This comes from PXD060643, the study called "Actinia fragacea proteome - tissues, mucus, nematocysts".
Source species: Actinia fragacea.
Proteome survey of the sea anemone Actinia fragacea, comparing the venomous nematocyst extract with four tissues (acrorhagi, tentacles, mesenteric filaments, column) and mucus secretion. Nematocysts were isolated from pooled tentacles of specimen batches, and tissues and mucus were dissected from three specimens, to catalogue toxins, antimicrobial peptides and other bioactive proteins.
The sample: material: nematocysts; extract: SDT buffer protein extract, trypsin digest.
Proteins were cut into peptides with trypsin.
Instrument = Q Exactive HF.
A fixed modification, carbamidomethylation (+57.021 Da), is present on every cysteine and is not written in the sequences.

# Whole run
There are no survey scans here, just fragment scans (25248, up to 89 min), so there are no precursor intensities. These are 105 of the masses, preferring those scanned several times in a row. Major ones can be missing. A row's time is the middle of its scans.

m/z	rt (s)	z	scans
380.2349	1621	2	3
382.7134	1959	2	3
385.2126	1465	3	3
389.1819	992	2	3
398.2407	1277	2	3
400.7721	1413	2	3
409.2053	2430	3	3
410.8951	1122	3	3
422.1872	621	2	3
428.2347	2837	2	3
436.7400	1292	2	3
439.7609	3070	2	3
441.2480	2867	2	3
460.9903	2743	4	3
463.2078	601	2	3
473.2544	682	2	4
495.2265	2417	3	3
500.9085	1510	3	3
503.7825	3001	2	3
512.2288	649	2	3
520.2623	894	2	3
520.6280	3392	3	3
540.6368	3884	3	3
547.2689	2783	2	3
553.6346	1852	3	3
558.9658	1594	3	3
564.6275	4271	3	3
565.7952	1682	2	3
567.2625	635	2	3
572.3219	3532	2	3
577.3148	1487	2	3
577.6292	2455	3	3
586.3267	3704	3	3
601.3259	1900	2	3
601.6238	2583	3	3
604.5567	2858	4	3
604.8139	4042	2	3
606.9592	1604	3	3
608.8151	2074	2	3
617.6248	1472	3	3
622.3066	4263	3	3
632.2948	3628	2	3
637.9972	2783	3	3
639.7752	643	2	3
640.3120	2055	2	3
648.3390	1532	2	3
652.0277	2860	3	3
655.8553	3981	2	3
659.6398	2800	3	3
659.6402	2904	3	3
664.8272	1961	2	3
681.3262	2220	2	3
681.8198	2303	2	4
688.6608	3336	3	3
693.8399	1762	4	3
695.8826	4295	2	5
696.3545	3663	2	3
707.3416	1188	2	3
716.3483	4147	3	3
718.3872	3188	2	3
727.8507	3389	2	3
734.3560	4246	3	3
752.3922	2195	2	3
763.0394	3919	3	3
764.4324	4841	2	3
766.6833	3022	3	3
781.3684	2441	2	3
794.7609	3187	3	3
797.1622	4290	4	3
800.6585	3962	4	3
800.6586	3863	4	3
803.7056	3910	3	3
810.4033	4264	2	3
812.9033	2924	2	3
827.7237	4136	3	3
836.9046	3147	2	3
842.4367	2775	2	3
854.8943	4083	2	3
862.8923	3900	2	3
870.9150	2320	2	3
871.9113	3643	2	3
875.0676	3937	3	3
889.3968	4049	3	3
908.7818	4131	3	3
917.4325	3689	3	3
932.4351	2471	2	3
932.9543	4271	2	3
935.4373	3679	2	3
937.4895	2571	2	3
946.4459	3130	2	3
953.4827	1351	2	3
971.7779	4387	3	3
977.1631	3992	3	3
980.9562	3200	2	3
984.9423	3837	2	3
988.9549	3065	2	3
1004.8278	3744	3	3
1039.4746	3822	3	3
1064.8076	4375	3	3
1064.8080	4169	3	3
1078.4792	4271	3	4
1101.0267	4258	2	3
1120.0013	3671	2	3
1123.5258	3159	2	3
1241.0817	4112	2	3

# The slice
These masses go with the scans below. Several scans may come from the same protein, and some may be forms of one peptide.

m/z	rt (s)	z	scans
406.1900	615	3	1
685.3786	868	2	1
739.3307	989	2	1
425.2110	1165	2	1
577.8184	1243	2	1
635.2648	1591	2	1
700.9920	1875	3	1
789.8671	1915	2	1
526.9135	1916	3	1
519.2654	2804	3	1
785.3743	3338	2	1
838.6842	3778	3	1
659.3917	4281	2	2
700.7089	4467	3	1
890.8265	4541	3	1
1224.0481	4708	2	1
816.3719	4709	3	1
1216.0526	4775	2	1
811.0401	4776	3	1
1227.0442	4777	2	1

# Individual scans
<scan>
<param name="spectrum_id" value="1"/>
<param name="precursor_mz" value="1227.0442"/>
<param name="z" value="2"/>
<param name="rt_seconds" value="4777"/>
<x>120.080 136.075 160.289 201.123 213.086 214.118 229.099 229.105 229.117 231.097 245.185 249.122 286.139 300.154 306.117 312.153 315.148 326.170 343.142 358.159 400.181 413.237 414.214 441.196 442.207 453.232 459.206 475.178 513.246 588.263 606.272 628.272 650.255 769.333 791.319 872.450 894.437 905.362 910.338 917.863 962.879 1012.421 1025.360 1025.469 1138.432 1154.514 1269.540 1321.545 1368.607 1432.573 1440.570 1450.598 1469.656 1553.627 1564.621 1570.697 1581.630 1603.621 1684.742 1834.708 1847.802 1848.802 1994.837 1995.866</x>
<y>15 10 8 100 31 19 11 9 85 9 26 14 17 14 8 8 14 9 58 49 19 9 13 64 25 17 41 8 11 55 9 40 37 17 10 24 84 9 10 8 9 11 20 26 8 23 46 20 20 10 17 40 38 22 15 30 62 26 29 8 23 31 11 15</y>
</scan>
Putative IDs:
* DIETFYNTTVDEMPMNVADLI and a sodium ion in place of a proton (+21.982 Da), position not fixed by the fragments (prob. 90%)
What each peak is: {"a2": 201.12, "b2": 229.12, "y8": 894.44, "b4-H2O": 441.20, "int(PMN)": 343.14, "b5-H2O": 588.26, "b3": 358.16, "y11": 1269.54, "b4": 459.21, "y13": 1469.66, "int(PMNVAD[+21.9819])": 650.26, "int(ET-H2O)": 213.09, "y16 isotope": 1848.80, "y14": 1570.70, "y15": 1684.74, "y9": 1025.47, "y2": 245.19, "int(PMNV)": 442.21, "y16": 1847.80, "y10": 1154.51, "y12": 1368.61, "int(NV)": 214.12, "y4": 453.23, "b6": 769.33, "immonium F": 120.08, "int(TF)": 249.12, "int(MP)": 229.10, "int(PMNVA)": 513.25, "immonium Y": 136.08, "b5": 606.27, "int(ET)": 231.10}

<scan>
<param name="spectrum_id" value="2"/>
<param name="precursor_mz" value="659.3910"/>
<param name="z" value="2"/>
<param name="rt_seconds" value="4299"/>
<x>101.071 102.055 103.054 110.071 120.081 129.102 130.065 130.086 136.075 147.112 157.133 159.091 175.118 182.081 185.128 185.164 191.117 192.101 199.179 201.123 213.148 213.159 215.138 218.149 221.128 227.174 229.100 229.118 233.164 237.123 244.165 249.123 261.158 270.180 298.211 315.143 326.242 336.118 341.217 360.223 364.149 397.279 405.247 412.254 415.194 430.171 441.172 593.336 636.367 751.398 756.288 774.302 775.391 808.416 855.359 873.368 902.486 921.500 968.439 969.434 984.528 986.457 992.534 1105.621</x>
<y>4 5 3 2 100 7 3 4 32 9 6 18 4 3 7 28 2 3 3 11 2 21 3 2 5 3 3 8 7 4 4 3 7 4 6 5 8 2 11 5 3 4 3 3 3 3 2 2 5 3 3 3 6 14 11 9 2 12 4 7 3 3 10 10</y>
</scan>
Putative IDs:
* VILALGDYLNVK (prob. 99%)
What each peak is: {"immonium Y": 136.08, "a2": 185.16, "b2": 213.16, "y7": 808.42, "y8": 921.50, "y10": 1105.62, "y9": 992.53, "y1": 147.11, "b3": 326.24, "y1-H2O": 129.10, "int(ILA)": 298.21, "y5": 636.37, "y3": 360.22, "b4": 397.28, "y1-NH3": 130.09, "y6": 751.40, "int(GDY)": 336.12}

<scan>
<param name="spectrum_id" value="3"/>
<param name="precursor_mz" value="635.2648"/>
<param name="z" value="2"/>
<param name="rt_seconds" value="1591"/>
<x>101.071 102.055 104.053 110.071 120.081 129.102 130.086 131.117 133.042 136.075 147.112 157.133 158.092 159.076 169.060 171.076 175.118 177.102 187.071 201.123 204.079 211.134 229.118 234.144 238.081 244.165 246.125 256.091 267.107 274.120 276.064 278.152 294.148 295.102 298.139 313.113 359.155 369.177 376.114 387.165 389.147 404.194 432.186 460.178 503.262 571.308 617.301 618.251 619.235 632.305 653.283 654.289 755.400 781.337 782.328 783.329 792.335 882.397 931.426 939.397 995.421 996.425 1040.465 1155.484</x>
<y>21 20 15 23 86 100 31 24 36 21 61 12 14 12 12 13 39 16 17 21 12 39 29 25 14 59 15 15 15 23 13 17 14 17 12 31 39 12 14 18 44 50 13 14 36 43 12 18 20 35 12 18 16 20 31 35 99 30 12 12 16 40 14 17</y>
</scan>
Putative IDs:
* EGSGFCEVCPK (prob. 99%)
What each peak is: {"y1-H2O": 129.10, "y6": 792.34, "immonium F": 120.08, "y1": 147.11, "y2": 244.17, "y3": 404.19, "int(CEV)": 389.15, "y8": 996.43, "y4": 503.26, "immonium C(cam)": 133.04, "y5": 632.31, "b4-H2O": 313.11, "y1-NH3": 130.09, "a1": 102.06, "y3-NH3": 387.17, "b2": 187.07, "b3-H2O": 256.09, "b5-H2O": 460.18, "b2-H2O": 169.06, "a2": 159.08, "y7": 939.40}

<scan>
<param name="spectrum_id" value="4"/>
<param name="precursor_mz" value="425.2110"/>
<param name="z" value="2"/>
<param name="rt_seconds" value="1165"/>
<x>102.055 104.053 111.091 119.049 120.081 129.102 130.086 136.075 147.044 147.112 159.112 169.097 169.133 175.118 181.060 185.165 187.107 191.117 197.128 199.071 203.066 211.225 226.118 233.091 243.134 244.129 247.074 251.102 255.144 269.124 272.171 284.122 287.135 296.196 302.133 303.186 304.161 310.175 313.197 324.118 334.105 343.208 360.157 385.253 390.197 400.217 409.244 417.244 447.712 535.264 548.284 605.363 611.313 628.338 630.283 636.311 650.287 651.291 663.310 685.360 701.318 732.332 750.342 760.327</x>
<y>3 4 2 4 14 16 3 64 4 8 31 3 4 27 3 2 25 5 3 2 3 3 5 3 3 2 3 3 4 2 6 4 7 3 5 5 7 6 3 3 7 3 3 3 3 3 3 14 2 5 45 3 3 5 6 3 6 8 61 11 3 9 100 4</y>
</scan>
Putative IDs:
* VSDMIER (prob. 99%)
What each peak is: {"y6": 750.34, "y5": 663.31, "y4": 548.28, "a2": 159.11, "y1": 175.12, "b2": 187.11, "y3": 417.24, "y6-H2O": 732.33, "y2": 304.16, "y2-NH3": 287.14, "int(SDM)": 334.11, "b3": 302.13, "immonium M": 104.05, "b3-H2O": 284.12, "y3-NH3": 400.22, "int(IE)": 243.13, "int(DM)": 247.07, "b2-H2O": 169.10, "immonium E": 102.06, "int(SD)": 203.07, "int(DMI)": 360.16}

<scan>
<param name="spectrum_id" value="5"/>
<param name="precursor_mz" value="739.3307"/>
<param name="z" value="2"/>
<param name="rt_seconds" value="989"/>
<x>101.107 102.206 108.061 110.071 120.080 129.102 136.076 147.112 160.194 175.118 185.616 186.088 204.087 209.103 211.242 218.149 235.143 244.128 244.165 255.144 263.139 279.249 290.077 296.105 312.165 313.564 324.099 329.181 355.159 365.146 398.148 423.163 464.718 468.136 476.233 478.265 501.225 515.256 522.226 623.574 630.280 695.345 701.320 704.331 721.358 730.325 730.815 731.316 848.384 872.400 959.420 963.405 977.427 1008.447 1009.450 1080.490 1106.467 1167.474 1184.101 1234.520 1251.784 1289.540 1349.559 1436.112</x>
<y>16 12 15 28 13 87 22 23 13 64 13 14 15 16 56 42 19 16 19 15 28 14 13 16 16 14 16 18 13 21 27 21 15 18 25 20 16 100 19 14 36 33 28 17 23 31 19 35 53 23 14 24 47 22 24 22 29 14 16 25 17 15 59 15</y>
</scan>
Putative IDs:
* KDQEEFADGGPER (prob. 99%)
What each peak is: {"y5": 515.26, "y1": 175.12, "y12": 1349.56, "b7": 848.38, "y9": 977.43, "b5": 630.28, "parent-H2O++": 730.33, "y10": 1106.47, "y7": 701.32, "y11": 1234.52, "b8": 963.41, "parent-NH3++": 730.82, "b2": 244.13, "a1": 101.11, "b4": 501.23, "y9-H2O": 959.42, "immonium F": 120.08, "b3-NH3": 355.16}

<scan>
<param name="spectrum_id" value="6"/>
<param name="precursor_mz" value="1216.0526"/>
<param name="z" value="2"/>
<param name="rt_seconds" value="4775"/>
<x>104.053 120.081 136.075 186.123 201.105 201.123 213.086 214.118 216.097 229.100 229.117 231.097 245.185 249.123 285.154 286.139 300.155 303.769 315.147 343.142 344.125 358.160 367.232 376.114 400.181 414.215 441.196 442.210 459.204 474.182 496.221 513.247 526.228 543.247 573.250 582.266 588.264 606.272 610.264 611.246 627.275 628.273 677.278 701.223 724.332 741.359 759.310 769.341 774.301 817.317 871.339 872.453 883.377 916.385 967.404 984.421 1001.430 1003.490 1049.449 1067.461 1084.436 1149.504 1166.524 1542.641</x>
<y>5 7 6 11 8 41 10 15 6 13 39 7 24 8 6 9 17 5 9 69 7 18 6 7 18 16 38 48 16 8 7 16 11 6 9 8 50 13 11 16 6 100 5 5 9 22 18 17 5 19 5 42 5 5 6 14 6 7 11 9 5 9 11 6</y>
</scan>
Against scan 1, this peptide measures about 21.98 Da lighter. The peaks in common include scan 1's b2, b3, b4, b5, b6 and y2. Moved by the same mass: scan 1's y8 to 872.45, y9 to 1003.49.
Putative IDs:
* DIETFYNTTVDEMPMNVADLI (prob. 99%)
What each peak is: {"int(PMNVAD)": 628.27, "int(PMN)": 343.14, "b5-H2O": 588.26, "int(PMNV)": 442.21, "y8": 872.45, "a2": 201.12, "b2": 229.12, "b4-H2O": 441.20, "y2": 245.19, "b3": 358.16, "int(NVAD)": 400.18, "b6": 769.34, "int(ADL)": 300.16, "b4": 459.20, "int(PMNVA)": 513.25, "b8": 984.42, "b5": 606.27, "int(TFYN)": 526.23, "b10-H2O": 1166.52, "b9-H2O": 1067.46, "int(VAD)": 286.14, "int(MPMN)": 474.18, "immonium F": 120.08, "y9": 1003.49, "int(DEM)": 376.11, "b13-NH3": 1542.64, "immonium Y": 136.08, "b8-NH3": 967.40, "int(NVA)": 285.15, "immonium M": 104.05, "b7": 883.38}

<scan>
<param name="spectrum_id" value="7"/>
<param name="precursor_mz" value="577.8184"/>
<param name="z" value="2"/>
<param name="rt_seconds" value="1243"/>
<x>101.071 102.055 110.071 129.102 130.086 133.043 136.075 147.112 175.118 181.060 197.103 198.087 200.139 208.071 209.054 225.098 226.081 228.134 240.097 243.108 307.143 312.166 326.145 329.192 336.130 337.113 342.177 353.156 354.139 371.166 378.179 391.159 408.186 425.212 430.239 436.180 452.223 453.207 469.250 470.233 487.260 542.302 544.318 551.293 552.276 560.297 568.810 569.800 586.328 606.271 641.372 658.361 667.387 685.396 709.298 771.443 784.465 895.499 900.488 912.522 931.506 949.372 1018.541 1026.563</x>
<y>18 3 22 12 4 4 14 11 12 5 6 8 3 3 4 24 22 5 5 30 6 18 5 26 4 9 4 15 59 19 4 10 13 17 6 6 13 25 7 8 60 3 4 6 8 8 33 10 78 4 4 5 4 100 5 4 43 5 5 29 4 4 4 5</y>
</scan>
Putative IDs:
* QNQVVVGTPGR (prob. 99%)
What each peak is: {"y7": 685.40, "y6": 586.33, "y5": 487.26, "b3-NH3": 354.14, "y8": 784.47, "parent-H2O++": 568.81, "b2": 243.11, "y9": 912.52, "y3": 329.19, "b4-NH3": 453.21, "b2-H2O": 225.10, "b2-NH3": 226.08, "b3": 371.17, "a1": 101.07, "y3-NH3": 312.17, "b3-H2O": 353.16, "b4-H2O": 452.22, "y1": 175.12, "b4": 470.23, "b5-NH3": 552.28, "y5-H2O": 469.25, "b5-H2O": 551.29, "y4": 430.24, "int(QV)": 228.13, "y9-NH3": 895.50, "y10": 1026.56, "y7-H2O": 667.39, "int(NQV)": 342.18, "int(QV-CO)": 200.14}

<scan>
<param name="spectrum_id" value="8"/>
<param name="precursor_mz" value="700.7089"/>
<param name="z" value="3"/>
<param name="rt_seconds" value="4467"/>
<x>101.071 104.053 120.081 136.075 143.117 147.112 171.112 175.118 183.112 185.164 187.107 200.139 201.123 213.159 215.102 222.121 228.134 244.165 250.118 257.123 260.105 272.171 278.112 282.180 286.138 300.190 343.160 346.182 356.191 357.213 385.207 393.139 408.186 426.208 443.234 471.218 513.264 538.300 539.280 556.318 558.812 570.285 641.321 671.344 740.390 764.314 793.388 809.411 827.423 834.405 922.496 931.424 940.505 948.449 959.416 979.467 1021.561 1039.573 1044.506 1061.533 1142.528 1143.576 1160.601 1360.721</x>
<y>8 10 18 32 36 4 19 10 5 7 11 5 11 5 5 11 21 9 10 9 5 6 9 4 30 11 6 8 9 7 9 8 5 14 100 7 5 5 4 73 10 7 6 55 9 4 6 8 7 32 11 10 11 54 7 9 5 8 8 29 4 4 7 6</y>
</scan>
Putative IDs:
* GIDVQQVSLVINYDLPGNR (prob. 99%)
What each peak is: {"y4": 443.23, "y5": 556.32, "y6": 671.34, "y8": 948.45, "a2": 143.12, "immonium Y": 136.08, "y7": 834.41, "b3": 286.14, "y9": 1061.53, "int(VQ)": 228.13, "b2": 171.11, "y4-NH3": 426.21, "b9": 940.51, "int(SL)": 201.12, "int(VS)": 187.11, "y4++": 222.12, "b9-H2O": 922.50, "int(VSL)": 300.19, "y1": 175.12, "y8-NH3": 931.42, "int(NY-CO)": 250.12, "b7": 740.39, "int(VQQ)": 356.19, "int(NY)": 278.11, "b4": 385.21, "int(QQ)": 257.12, "y9-NH3": 1044.51, "int(NYD)": 393.14, "b10": 1039.57, "b8-H2O": 809.41, "immonium Q": 101.07, "y3": 346.18, "b8": 827.42, "y10": 1160.60, "a4": 357.21, "int(LV-CO)": 185.16, "int(DVQQ)": 471.22, "b6": 641.32, "int(DVQ)": 343.16, "y12": 1360.72, "int(SL-H2O)": 183.11, "int(VQ-CO)": 200.14, "int(LV)": 213.16, "int(DV)": 215.10, "b10-H2O": 1021.56, "b5": 513.26, "int(VSL-H2O)": 282.18, "y10-NH3": 1143.58}

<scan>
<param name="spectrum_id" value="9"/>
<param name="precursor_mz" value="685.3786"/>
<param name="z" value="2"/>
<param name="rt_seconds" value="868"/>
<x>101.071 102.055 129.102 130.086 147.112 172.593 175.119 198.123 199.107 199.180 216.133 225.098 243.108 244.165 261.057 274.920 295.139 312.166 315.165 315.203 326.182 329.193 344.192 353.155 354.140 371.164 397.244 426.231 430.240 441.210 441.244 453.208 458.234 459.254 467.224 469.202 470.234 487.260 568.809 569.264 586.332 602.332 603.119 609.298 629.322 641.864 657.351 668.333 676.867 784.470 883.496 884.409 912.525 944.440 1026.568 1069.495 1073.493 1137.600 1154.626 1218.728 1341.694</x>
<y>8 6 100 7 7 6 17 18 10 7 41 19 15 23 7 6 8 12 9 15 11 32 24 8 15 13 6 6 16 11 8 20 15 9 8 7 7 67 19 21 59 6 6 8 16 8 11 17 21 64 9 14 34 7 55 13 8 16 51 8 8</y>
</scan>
Against scan 7, this peptide measures about 215.12 Da heavier. The peaks in common include scan 7's y1, y3, y4, y5, y6, y8, y9 and y10. Shifted by that mass: that scan's b2 to 458.23 (b4 here).
Putative IDs:
* SKQNQVVVGTPGR (prob. 99%)
What each peak is: {"y5": 487.26, "y8": 784.47, "y6": 586.33, "y10": 1026.57, "y11": 1154.63, "b2": 216.13, "y9": 912.53, "y3": 329.19, "b3": 344.19, "b5-NH3": 569.26, "parent-NH3++": 676.87, "y11-H2O++": 568.81, "b2-H2O": 198.12, "y1": 175.12, "b6-NH3": 668.33, "y4": 430.24, "y11-NH3": 1137.60, "int(QN)": 243.11, "b4": 458.23, "int(QNQ)": 371.16, "y3-NH3": 312.17, "b3-H2O": 326.18, "b4-NH3": 441.21, "b2-NH3": 199.11, "b8": 883.50, "immonium Q": 101.07, "y12++": 641.86, "int(NQVV)": 441.24, "y5-NH3": 470.23}

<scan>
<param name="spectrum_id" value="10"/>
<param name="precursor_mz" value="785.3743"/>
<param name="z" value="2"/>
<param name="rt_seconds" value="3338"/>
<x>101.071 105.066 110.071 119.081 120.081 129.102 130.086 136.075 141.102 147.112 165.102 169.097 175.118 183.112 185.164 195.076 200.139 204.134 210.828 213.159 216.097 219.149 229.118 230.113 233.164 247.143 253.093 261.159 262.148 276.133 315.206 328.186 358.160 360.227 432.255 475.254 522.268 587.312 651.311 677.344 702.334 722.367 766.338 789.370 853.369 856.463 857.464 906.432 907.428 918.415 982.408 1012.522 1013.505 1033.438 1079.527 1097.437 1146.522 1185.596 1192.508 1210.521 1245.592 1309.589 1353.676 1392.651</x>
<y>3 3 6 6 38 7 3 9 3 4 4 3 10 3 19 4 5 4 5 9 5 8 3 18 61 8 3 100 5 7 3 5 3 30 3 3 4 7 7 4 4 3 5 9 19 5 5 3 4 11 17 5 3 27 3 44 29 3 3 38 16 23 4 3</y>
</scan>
Putative IDs:
* IFVLDESDEM[+15.9949]LSR (prob. 99%)
What each peak is: {"b2": 261.16, "a2": 233.16, "y9": 1097.44, "immonium F": 120.08, "y10": 1210.52, "b3": 360.23, "y10-CH4SO": 1146.52, "y9-CH4SO": 1033.44, "y11": 1309.59, "y7": 853.37, "int(VL-CO)": 185.16, "y8": 982.41, "y11-CH4SO": 1245.59, "y8-CH4SO": 918.42, "y1": 175.12, "y7-CH4SO": 789.37, "int(VL)": 213.16, "int(FV-CO)": 219.15, "int(FV)": 247.14, "y5-CH4SO": 587.31, "y5": 651.31, "y6": 766.34, "y2": 262.15, "int(VLD)": 328.19, "y4": 522.27, "y6-CH4SO": 702.33, "int(LDE)": 358.16, "y10-H2O": 1192.51, "int(FVLD)": 475.25, "int(LD)": 229.12, "y12-CH4SO": 1392.65}

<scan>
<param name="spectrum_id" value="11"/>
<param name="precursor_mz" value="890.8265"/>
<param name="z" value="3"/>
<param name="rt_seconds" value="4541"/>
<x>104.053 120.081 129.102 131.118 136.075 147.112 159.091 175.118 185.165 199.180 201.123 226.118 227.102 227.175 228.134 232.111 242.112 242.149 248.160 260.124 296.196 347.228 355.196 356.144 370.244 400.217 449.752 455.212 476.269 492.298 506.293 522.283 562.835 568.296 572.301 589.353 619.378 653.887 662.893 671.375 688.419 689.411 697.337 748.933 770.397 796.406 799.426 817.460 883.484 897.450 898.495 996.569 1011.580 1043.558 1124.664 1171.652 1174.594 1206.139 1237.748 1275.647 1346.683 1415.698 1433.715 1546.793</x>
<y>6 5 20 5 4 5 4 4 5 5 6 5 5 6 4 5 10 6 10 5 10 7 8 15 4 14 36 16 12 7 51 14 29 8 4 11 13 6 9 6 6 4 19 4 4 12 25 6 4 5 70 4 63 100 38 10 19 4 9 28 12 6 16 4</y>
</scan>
Putative IDs:
* KLQSDVQVILLSATMPEEVLEVTK (prob. 99%)
What each peak is: {"y9": 1043.56, "b8": 898.50, "b9": 1011.58, "b9++": 506.29, "b10": 1124.66, "b8++": 449.75, "b10++": 562.84, "y11": 1275.65, "b7": 799.43, "y1-H2O": 129.10, "int(PEEVLE)": 697.34, "y10": 1174.59, "y13": 1433.72, "int(PEEV)": 455.21, "int(PEE)": 356.14, "y9++": 522.28, "b7++": 400.22, "b11++": 619.38, "y4": 476.27, "y12": 1346.68, "y5": 589.35, "y2": 248.16, "int(SAT-H2O)": 242.11, "b12++": 662.89, "b11": 1237.75, "int(PEEVL)": 568.30, "y3": 347.23, "int(LQ)": 242.15, "y7": 817.46, "b6": 671.38, "int(IL)": 227.18, "immonium M": 104.05, "b12-H2O++": 653.89, "y13-H2O": 1415.70, "y6": 688.42, "int(LS)": 201.12, "int(PE)": 227.10, "y1": 147.11, "int(IL-CO)": 199.18, "int(SAT)": 260.12, "b13-H2O++": 689.41, "y14": 1546.79, "b14++": 748.93, "b3": 370.24, "y22-H2O++": 1206.14, "int(VQ)": 228.13, "b5": 572.30}

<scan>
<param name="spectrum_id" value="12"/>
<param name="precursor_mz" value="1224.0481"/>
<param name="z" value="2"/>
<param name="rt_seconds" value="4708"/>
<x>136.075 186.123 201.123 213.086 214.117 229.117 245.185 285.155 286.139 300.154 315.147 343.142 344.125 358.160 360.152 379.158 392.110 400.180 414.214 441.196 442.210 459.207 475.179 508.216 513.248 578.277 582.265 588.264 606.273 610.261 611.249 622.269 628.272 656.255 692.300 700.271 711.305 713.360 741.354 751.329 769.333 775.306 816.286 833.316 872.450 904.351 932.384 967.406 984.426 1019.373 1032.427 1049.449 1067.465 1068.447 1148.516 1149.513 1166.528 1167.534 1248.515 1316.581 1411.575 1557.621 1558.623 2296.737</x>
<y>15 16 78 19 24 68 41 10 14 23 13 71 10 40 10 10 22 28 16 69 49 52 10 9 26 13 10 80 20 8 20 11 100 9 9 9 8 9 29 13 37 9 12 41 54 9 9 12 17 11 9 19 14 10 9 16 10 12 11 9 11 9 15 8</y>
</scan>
Compared with scan 6, the neutral mass is about 15.99 Da heavier. The peaks in common include scan 6's b2, b3, b4, b5, b6, b8, y2 and y8.
Putative IDs:
* DIETFYNTTVDEM[+15.9949]PMNVADLI (prob. 90%)
What each peak is: {"int(PMNVAD)": 628.27, "b5-H2O": 588.26, "a2": 201.12, "int(PMN)": 343.14, "b4-H2O": 441.20, "b2": 229.12, "y8": 872.45, "b4": 459.21, "int(PMNV)": 442.21, "y2": 245.19, "b3": 358.16, "b6": 769.33, "int(NVAD)": 400.18, "int(PMNVA)": 513.25, "int(NV)": 214.12, "int(ADL)": 300.15, "int(DEM[+15.9949])": 392.11, "b5": 606.27, "b8": 984.43, "int(NV-CO)": 186.12, "b13-NH3": 1558.62, "immonium Y": 136.08, "b9-H2O": 1067.47, "int(VAD)": 286.14, "a5": 578.28, "b6-H2O": 751.33, "b10-H2O isotope": 1167.53, "b8-NH3": 967.41, "b12-NH3": 1411.58, "int(NVA)": 285.16, "b10-H2O": 1166.53, "int(YNT)": 379.16, "b9-NH3": 1068.45, "y10": 1148.52, "b13-H2O": 1557.62}

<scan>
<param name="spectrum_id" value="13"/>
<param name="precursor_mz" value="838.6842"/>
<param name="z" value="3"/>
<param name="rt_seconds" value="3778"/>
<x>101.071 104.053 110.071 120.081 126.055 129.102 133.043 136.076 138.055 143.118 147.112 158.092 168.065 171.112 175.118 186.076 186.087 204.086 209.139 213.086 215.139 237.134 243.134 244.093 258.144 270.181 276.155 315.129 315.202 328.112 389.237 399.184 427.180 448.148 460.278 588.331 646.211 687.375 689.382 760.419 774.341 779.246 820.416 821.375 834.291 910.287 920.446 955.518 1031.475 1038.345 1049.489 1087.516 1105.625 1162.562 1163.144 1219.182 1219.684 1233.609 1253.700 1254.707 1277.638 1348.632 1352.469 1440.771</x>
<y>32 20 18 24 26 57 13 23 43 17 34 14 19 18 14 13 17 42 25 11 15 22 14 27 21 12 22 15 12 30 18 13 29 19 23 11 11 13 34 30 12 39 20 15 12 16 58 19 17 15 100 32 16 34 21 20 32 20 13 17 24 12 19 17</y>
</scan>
Putative IDs:
* NADM[+15.9949]SEDMQQDAIECATQAIEK (prob. 99%)
What each peak is: {"y9": 1049.49, "y8": 920.45, "y1-H2O": 129.10, "b7": 779.25, "y1": 147.11, "y10": 1162.56, "y6": 689.38, "immonium Q": 101.07, "y7": 760.42, "int(QD)": 244.09, "y4": 460.28, "y2": 276.16, "y2-H2O": 258.14, "immonium M": 104.05, "y11": 1233.61, "b4": 448.15, "b12": 1352.47, "y3": 389.24, "y9-H2O": 1031.48, "b2": 186.09, "b8": 910.29, "b9": 1038.35, "int(QDA)": 315.13, "int(IE-CO)": 215.14, "int(IE)": 243.13, "a2": 158.09, "immonium C(cam)": 133.04, "y12": 1348.63, "b6-H2O": 646.21, "y5": 588.33}

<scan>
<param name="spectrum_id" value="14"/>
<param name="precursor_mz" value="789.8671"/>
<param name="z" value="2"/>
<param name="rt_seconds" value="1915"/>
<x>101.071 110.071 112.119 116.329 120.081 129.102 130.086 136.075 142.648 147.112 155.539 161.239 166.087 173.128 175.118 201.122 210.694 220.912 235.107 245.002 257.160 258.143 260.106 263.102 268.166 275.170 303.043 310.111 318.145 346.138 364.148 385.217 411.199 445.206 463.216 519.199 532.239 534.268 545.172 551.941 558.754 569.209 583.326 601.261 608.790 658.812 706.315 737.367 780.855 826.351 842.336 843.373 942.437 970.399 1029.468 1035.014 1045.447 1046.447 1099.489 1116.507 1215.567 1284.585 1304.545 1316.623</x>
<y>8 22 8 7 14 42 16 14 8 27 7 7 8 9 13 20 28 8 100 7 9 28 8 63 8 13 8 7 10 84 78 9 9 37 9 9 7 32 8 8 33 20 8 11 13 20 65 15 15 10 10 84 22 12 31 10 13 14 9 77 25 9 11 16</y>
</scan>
Putative IDs:
* DFTVSSVHGDMQQK (prob. 99%)
What each peak is: {"a2": 235.11, "y7": 843.37, "b3-H2O": 346.14, "b3": 364.15, "y10": 1116.51, "y6": 706.32, "b2": 263.10, "y1-H2O": 129.10, "b4-H2O": 445.21, "y10++": 558.75, "y4": 534.27, "y9": 1029.47, "y2-NH3": 258.14, "y1": 147.11, "y11": 1215.57, "immonium H": 110.07, "y8": 942.44, "int(TV)": 201.12, "y12++": 658.81, "y12": 1316.62, "y1-NH3": 130.09, "parent-H2O++": 780.86, "b10 isotope": 1046.45, "immonium F": 120.08, "b10": 1045.45, "y2": 275.17, "b12": 1304.55, "y7-NH3": 826.35, "y2-H2O": 257.16, "y10-NH3": 1099.49, "int(SSVH)": 411.20, "y3-H2O": 385.22, "b4": 463.22, "int(TV-CO)": 173.13, "int(MQ)": 260.11, "immonium Q": 101.07, "b5-H2O": 532.24, "int(HGD)": 310.11}

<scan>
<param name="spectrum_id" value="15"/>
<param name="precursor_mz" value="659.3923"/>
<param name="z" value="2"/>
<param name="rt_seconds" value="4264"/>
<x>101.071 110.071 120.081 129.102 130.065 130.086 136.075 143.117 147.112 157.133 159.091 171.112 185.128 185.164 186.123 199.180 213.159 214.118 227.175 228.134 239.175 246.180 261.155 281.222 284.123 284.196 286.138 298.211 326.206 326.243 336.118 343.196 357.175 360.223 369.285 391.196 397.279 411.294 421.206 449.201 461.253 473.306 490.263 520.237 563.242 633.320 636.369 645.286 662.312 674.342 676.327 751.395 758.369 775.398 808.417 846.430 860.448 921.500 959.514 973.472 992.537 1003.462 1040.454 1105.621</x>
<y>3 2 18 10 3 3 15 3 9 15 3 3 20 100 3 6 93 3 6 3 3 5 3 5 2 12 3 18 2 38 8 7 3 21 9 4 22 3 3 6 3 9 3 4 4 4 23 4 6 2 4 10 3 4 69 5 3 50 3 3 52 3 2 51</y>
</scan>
Same precursor as scan 2. The peaks in common include that scan's y1, y3, y5, y6, y7, y8, y9 and y10.
Putative IDs:
* VILALGDYLNVK (prob. 99%)
What each peak is: {"a2": 185.16, "b2": 213.16, "y7": 808.42, "y9": 992.54, "y10": 1105.62, "y8": 921.50, "b3": 326.24, "y5": 636.37, "b4": 397.28, "y3": 360.22, "int(LA)": 185.13, "int(ILA)": 298.21, "immonium Y": 136.08, "int(LA-CO)": 157.13, "y6": 751.40, "y1-H2O": 129.10, "y1": 147.11, "y4": 473.31, "a4": 369.29, "int(GDY)": 336.12, "y3-NH3": 343.20, "int(LGDY)": 449.20, "int(IL)": 227.18, "int(IL-CO)": 199.18, "y2": 246.18, "int(YLN)": 391.20, "int(YLNV)": 490.26, "y1-NH3": 130.09, "int(ILAL)": 411.29, "int(LN)": 228.13, "int(NV-CO)": 186.12, "int(LG-CO)": 143.12, "int(LG)": 171.11, "int(NV)": 214.12, "int(LGD)": 286.14, "y8++": 461.25, "int(ALGD)": 357.18}

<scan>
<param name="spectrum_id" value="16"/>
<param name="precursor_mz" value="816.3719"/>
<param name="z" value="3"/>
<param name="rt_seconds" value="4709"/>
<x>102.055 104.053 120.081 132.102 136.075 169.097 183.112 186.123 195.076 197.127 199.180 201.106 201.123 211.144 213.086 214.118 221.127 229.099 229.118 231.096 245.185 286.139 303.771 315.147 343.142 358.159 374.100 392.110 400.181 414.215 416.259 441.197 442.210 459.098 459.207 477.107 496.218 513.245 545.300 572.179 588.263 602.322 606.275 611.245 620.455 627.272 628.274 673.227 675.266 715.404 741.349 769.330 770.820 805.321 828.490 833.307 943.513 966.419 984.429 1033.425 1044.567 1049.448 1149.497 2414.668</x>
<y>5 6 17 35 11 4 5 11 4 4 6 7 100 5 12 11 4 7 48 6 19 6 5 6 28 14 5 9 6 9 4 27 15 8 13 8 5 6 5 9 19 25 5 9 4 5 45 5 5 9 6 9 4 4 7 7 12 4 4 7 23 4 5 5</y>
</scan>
The same neutral mass as scan 12, in a different charge state and at about the same time. The peaks in common include that scan's b2, b3, b4, b5, b8 and y2.
Putative IDs:
* DIETFYNTTVDEM[+15.9949]PMNVADLI (prob. 55%)
* DIETFYNTTVDEMPM[+15.9949]NVADLI (prob. 35%)
These differ only in where the modification sits.
What each peak is, assuming the first: {"a2": 201.12, "b2": 229.12, "int(PMNVAD)": 628.27, "y1": 132.10, "int(PMN)": 343.14, "b4-H2O": 441.20, "b5-H2O": 588.26, "y2": 245.19, "immonium F": 120.08, "int(PMNV)": 442.21, "b3": 358.16, "b4": 459.21, "int(ET-H2O)": 213.09, "immonium Y": 136.08, "int(NV-CO)": 186.12, "int(NV)": 214.12, "int(DEM[+15.9949])": 392.11, "int(PM)": 229.10, "int(PM-CO)": 201.11, "int(ET)": 231.10, "int(NVAD)": 400.18, "int(VAD)": 286.14, "int(PMNVA)": 513.25, "immonium M": 104.05, "b5": 606.28, "immonium E": 102.06, "int(DEM[+15.9949]-H2O)": 374.10, "b8": 984.43, "b8-H2O": 966.42}

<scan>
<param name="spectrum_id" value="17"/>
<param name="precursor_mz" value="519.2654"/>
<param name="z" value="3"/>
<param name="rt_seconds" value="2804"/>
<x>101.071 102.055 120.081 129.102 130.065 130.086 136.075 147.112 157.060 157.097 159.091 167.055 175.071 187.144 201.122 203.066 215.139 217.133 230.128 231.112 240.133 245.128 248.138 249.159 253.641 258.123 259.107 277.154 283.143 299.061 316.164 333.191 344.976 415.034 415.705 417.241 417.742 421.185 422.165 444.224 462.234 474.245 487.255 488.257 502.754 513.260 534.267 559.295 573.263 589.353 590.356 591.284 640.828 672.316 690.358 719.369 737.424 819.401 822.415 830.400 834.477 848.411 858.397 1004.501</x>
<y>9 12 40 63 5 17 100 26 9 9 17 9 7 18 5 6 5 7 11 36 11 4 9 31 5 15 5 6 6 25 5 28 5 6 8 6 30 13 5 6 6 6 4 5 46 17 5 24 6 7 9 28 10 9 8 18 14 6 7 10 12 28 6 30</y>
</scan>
Putative IDs:
* QFYIGVEKEEWK (prob. 99%)
What each peak is: {"immonium Y": 136.08, "y1-H2O": 129.10, "y8++": 502.75, "immonium F": 120.08, "int(YI-CO)": 249.16, "y8": 1004.50, "y2": 333.19, "y6": 848.41, "y1": 147.11, "y9++": 559.30, "y5": 719.37, "y1-NH3": 130.09, "parent-H2O+++": 513.26, "immonium W": 159.09, "b2-H2O": 258.12, "b3-H2O": 421.19, "immonium E": 102.06, "y10++": 640.83, "y6-H2O": 830.40, "int(GV)": 157.10, "a1": 101.07, "a2": 248.14, "y6-H2O++": 415.71, "b6-H2O": 690.36, "y7++": 474.25, "y3": 462.23, "b7-H2O": 819.40, "y3-H2O": 444.22, "int(YI)": 277.15, "y4-H2O": 573.26, "b4-H2O": 534.27, "y2-NH3": 316.16, "b2-NH3": 259.11, "b3-NH3": 422.17}

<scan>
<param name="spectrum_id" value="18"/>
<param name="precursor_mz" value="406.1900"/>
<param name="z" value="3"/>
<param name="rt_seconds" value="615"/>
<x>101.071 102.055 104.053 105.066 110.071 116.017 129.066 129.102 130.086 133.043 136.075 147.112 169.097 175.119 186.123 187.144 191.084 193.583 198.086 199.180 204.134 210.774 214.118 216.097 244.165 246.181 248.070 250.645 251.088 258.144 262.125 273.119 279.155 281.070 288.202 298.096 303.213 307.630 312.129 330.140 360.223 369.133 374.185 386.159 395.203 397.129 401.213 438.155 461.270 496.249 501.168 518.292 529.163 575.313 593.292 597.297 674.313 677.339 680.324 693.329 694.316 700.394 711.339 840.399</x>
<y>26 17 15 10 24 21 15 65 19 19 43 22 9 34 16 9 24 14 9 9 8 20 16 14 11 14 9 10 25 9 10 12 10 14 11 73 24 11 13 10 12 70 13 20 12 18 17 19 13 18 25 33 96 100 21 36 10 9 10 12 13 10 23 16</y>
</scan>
Putative IDs:
* CHACIGGTNVK (prob. 99%)
What each peak is: {"y6": 575.31, "b4": 529.16, "b2": 298.10, "b3": 369.13, "y1-H2O": 129.10, "y5": 518.29, "a4": 501.17, "immonium H": 110.07, "y1": 147.11, "a1": 133.04, "y1-NH3": 130.09, "int(GGT)": 216.10, "y2": 246.18, "y4": 461.27, "int(GTN)": 273.12, "y3": 360.22, "y5-H2O++": 250.65, "y6-H2O++": 279.16, "int(GGTN)": 330.14, "int(GGT-H2O)": 198.09}

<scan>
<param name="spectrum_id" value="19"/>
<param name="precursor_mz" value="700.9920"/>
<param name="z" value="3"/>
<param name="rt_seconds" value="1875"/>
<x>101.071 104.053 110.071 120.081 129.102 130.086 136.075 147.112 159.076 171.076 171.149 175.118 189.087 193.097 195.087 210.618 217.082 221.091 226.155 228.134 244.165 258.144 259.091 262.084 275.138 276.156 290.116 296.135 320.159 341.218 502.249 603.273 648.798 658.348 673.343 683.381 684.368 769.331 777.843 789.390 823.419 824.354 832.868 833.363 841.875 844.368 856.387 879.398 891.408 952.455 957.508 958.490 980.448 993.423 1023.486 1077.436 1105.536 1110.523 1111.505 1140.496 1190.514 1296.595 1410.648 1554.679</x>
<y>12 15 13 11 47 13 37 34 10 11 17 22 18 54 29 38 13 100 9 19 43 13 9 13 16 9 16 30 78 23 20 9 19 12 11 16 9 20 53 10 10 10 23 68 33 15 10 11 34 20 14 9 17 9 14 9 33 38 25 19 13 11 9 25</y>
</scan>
Putative IDs:
* GYVVQGSNGESAYMRPEEK (prob. 99%)
What each peak is: {"b2": 221.09, "b3": 320.16, "y15-NH3++": 833.36, "a2": 193.10, "y14++": 777.84, "y1-H2O": 129.10, "y9": 1110.52, "immonium Y": 136.08, "y16++": 891.41, "y1": 147.11, "y15++": 841.88, "y14": 1554.68, "y15-H2O++": 832.87, "y4": 502.25, "y7": 952.46, "y14-NH3++": 769.33, "y11++": 648.80, "int(VQ)": 228.13, "int(ES-CO)": 189.09, "immonium M": 104.05, "y8": 1023.49, "y1-NH3": 130.09, "y2-H2O": 258.14, "int(ES)": 217.08, "immonium Q": 101.07, "y5": 658.35, "y11": 1296.60, "y6": 789.39, "int(SA)": 159.08, "y2": 276.16, "int(EE)": 259.09}

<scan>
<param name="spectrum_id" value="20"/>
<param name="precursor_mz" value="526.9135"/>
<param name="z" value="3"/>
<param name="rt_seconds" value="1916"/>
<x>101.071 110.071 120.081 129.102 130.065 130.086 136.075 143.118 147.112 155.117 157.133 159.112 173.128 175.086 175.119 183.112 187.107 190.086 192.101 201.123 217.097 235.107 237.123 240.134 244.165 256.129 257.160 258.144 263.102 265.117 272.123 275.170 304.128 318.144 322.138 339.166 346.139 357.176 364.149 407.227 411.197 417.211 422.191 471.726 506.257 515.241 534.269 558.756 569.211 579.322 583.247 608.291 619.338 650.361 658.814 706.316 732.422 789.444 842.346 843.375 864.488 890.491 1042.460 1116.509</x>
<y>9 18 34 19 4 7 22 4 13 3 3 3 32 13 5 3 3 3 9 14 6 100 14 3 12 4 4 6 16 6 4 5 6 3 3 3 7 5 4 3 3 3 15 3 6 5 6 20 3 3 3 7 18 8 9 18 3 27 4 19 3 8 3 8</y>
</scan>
The same neutral mass as scan 14, in a different charge state and at about the same time. The peaks in common include that scan's y1, y2, y4, y6, y7, y10, y10++ and y12++.
Putative IDs:
* DFTVSSVHGDMQQK (prob. 99%)
What each peak is: {"a2": 235.11, "immonium F": 120.08, "int(TV-CO)": 173.13, "y10++": 558.76, "y1-H2O": 129.10, "y7": 843.38, "y6": 706.32, "immonium H": 110.07, "b2": 263.10, "y7++": 422.19, "int(TV)": 201.12, "y1": 147.11, "y12++": 658.81, "immonium Q": 101.07, "y10": 1116.51, "y11++": 608.29, "y1-NH3": 130.09, "b3-H2O": 346.14, "y4": 534.27, "y2-NH3": 258.14, "y9++": 515.24, "y2": 275.17, "b3": 364.15, "y2-H2O": 257.16, "int(SSVH)": 411.20, "y8++": 471.73, "int(VS)": 187.11, "int(VS-CO)": 159.11, "int(TV-H2O)": 183.11}

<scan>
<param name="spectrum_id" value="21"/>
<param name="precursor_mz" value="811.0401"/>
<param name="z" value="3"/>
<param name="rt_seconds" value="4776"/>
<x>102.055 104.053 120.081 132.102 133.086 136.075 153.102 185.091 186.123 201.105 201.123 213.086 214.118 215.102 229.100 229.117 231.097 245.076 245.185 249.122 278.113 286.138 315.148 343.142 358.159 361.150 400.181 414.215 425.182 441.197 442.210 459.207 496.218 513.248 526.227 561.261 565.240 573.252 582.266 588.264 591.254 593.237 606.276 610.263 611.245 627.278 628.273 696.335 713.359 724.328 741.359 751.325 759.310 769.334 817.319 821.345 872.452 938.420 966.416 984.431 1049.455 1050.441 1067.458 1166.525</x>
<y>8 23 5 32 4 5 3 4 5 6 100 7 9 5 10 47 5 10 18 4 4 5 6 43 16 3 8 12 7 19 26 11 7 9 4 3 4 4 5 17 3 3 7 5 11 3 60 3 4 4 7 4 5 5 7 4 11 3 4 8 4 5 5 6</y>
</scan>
The same neutral mass as scan 6, at another charge and at about the same time. The peaks in common include that scan's b2, b3, b4, b5, b6, b8, y2 and y8.
Putative IDs:
* DIETFYNTTVDEMPMNVADLI (prob. 90%)
What each peak is: {"a2": 201.12, "int(PMNVAD)": 628.27, "b2": 229.12, "int(PMN)": 343.14, "y1": 132.10, "int(PMNV)": 442.21, "immonium M": 104.05, "b4-H2O": 441.20, "y2": 245.19, "b5-H2O": 588.26, "b3": 358.16, "b4": 459.21, "y8": 872.45, "int(DE)": 245.08, "int(MP)": 229.10, "int(PMNVA)": 513.25, "int(NV)": 214.12, "immonium E": 102.06, "int(NVAD)": 400.18, "b8": 984.43, "b5": 606.28, "int(ET-H2O)": 213.09, "int(FYN)": 425.18, "int(MP-CO)": 201.11, "b10-H2O": 1166.53, "int(NV-CO)": 186.12, "immonium F": 120.08, "immonium Y": 136.08, "b9-H2O": 1067.46, "b6": 769.33, "int(ET)": 231.10, "int(VD)": 215.10, "int(VAD)": 286.14, "int(TFYN)": 526.23, "int(TF)": 249.12, "b6-H2O": 751.33, "int(YN)": 278.11, "b8-H2O": 966.42}

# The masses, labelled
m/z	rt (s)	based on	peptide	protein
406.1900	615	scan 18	CHACIGGTNVK	RNA helicase (A0A6P8HNP3)
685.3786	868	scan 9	SKQNQVVVGTPGR	RNA helicase (A0A6P8HNP3)
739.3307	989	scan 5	KDQEEFADGGPER	RNA helicase (A0A6P8HNP3)
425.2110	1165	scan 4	VSDMIER	RNA helicase (A0A6P8HNP3)
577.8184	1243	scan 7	QNQVVVGTPGR	RNA helicase (A0A6P8HNP3)
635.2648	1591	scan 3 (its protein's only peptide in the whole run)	EGSGFCEVCPK	UPF0577 protein KIAA1324-like (A0A6P8JA27) (rests on one peptide)
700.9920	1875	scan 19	GYVVQGSNGESAYMRPEEK	4-hydroxy-2-oxoglutarate aldolase, mitochondrial (A0A6P8J0M2)
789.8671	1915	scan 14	DFTVSSVHGDMQQK	RNA helicase (A0A6P8HNP3)
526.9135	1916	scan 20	DFTVSSVHGDMQQK	RNA helicase (A0A6P8HNP3)
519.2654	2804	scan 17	QFYIGVEKEEWK	RNA helicase (A0A6P8HNP3)
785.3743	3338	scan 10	IFVLDESDEM[+15.9949]LSR	RNA helicase (A0A6P8HNP3)
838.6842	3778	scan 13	NADM[+15.9949]SEDMQQDAIECATQAIEK	Dynein light chain (A0A6P8H226)
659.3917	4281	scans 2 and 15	VILALGDYLNVK	RNA helicase (A0A6P8HNP3)
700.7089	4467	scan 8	GIDVQQVSLVINYDLPGNR	RNA helicase (A0A6P8HNP3)
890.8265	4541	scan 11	KLQSDVQVILLSATMPEEVLEVTK	RNA helicase (A0A6P8HNP3)
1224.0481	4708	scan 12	DIETFYNTTVDEM[+15.9949]PMNVADLI	RNA helicase (A0A6P8HNP3)
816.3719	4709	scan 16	DIETFYNTTVDEM[+15.9949]PMNVADLI (site uncertain)	RNA helicase (A0A6P8HNP3)
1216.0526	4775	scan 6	DIETFYNTTVDEMPMNVADLI	RNA helicase (A0A6P8HNP3)
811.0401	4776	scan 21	DIETFYNTTVDEMPMNVADLI	RNA helicase (A0A6P8HNP3)
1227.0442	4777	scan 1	DIETFYNTTVDEMPMNVADLI and a sodium ion in place of a proton (+21.982 Da), position not fixed by the fragments	RNA helicase (A0A6P8HNP3)

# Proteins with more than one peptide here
- Scans 1, 2, 4, 5, 6, 7, 8, 9, 10, 11, 12, 14, 15, 16, 17, 18, 20 and 21: 12 peptides of RNA helicase (LOC116293930, A0A6P8HNP3, Actinia tenebrosa). These scans cover residues 11-23, 125-147, 155-174, 184-196, 208-231, 254-265, 302-315, 341-359 and 392-412 of its 412 residues.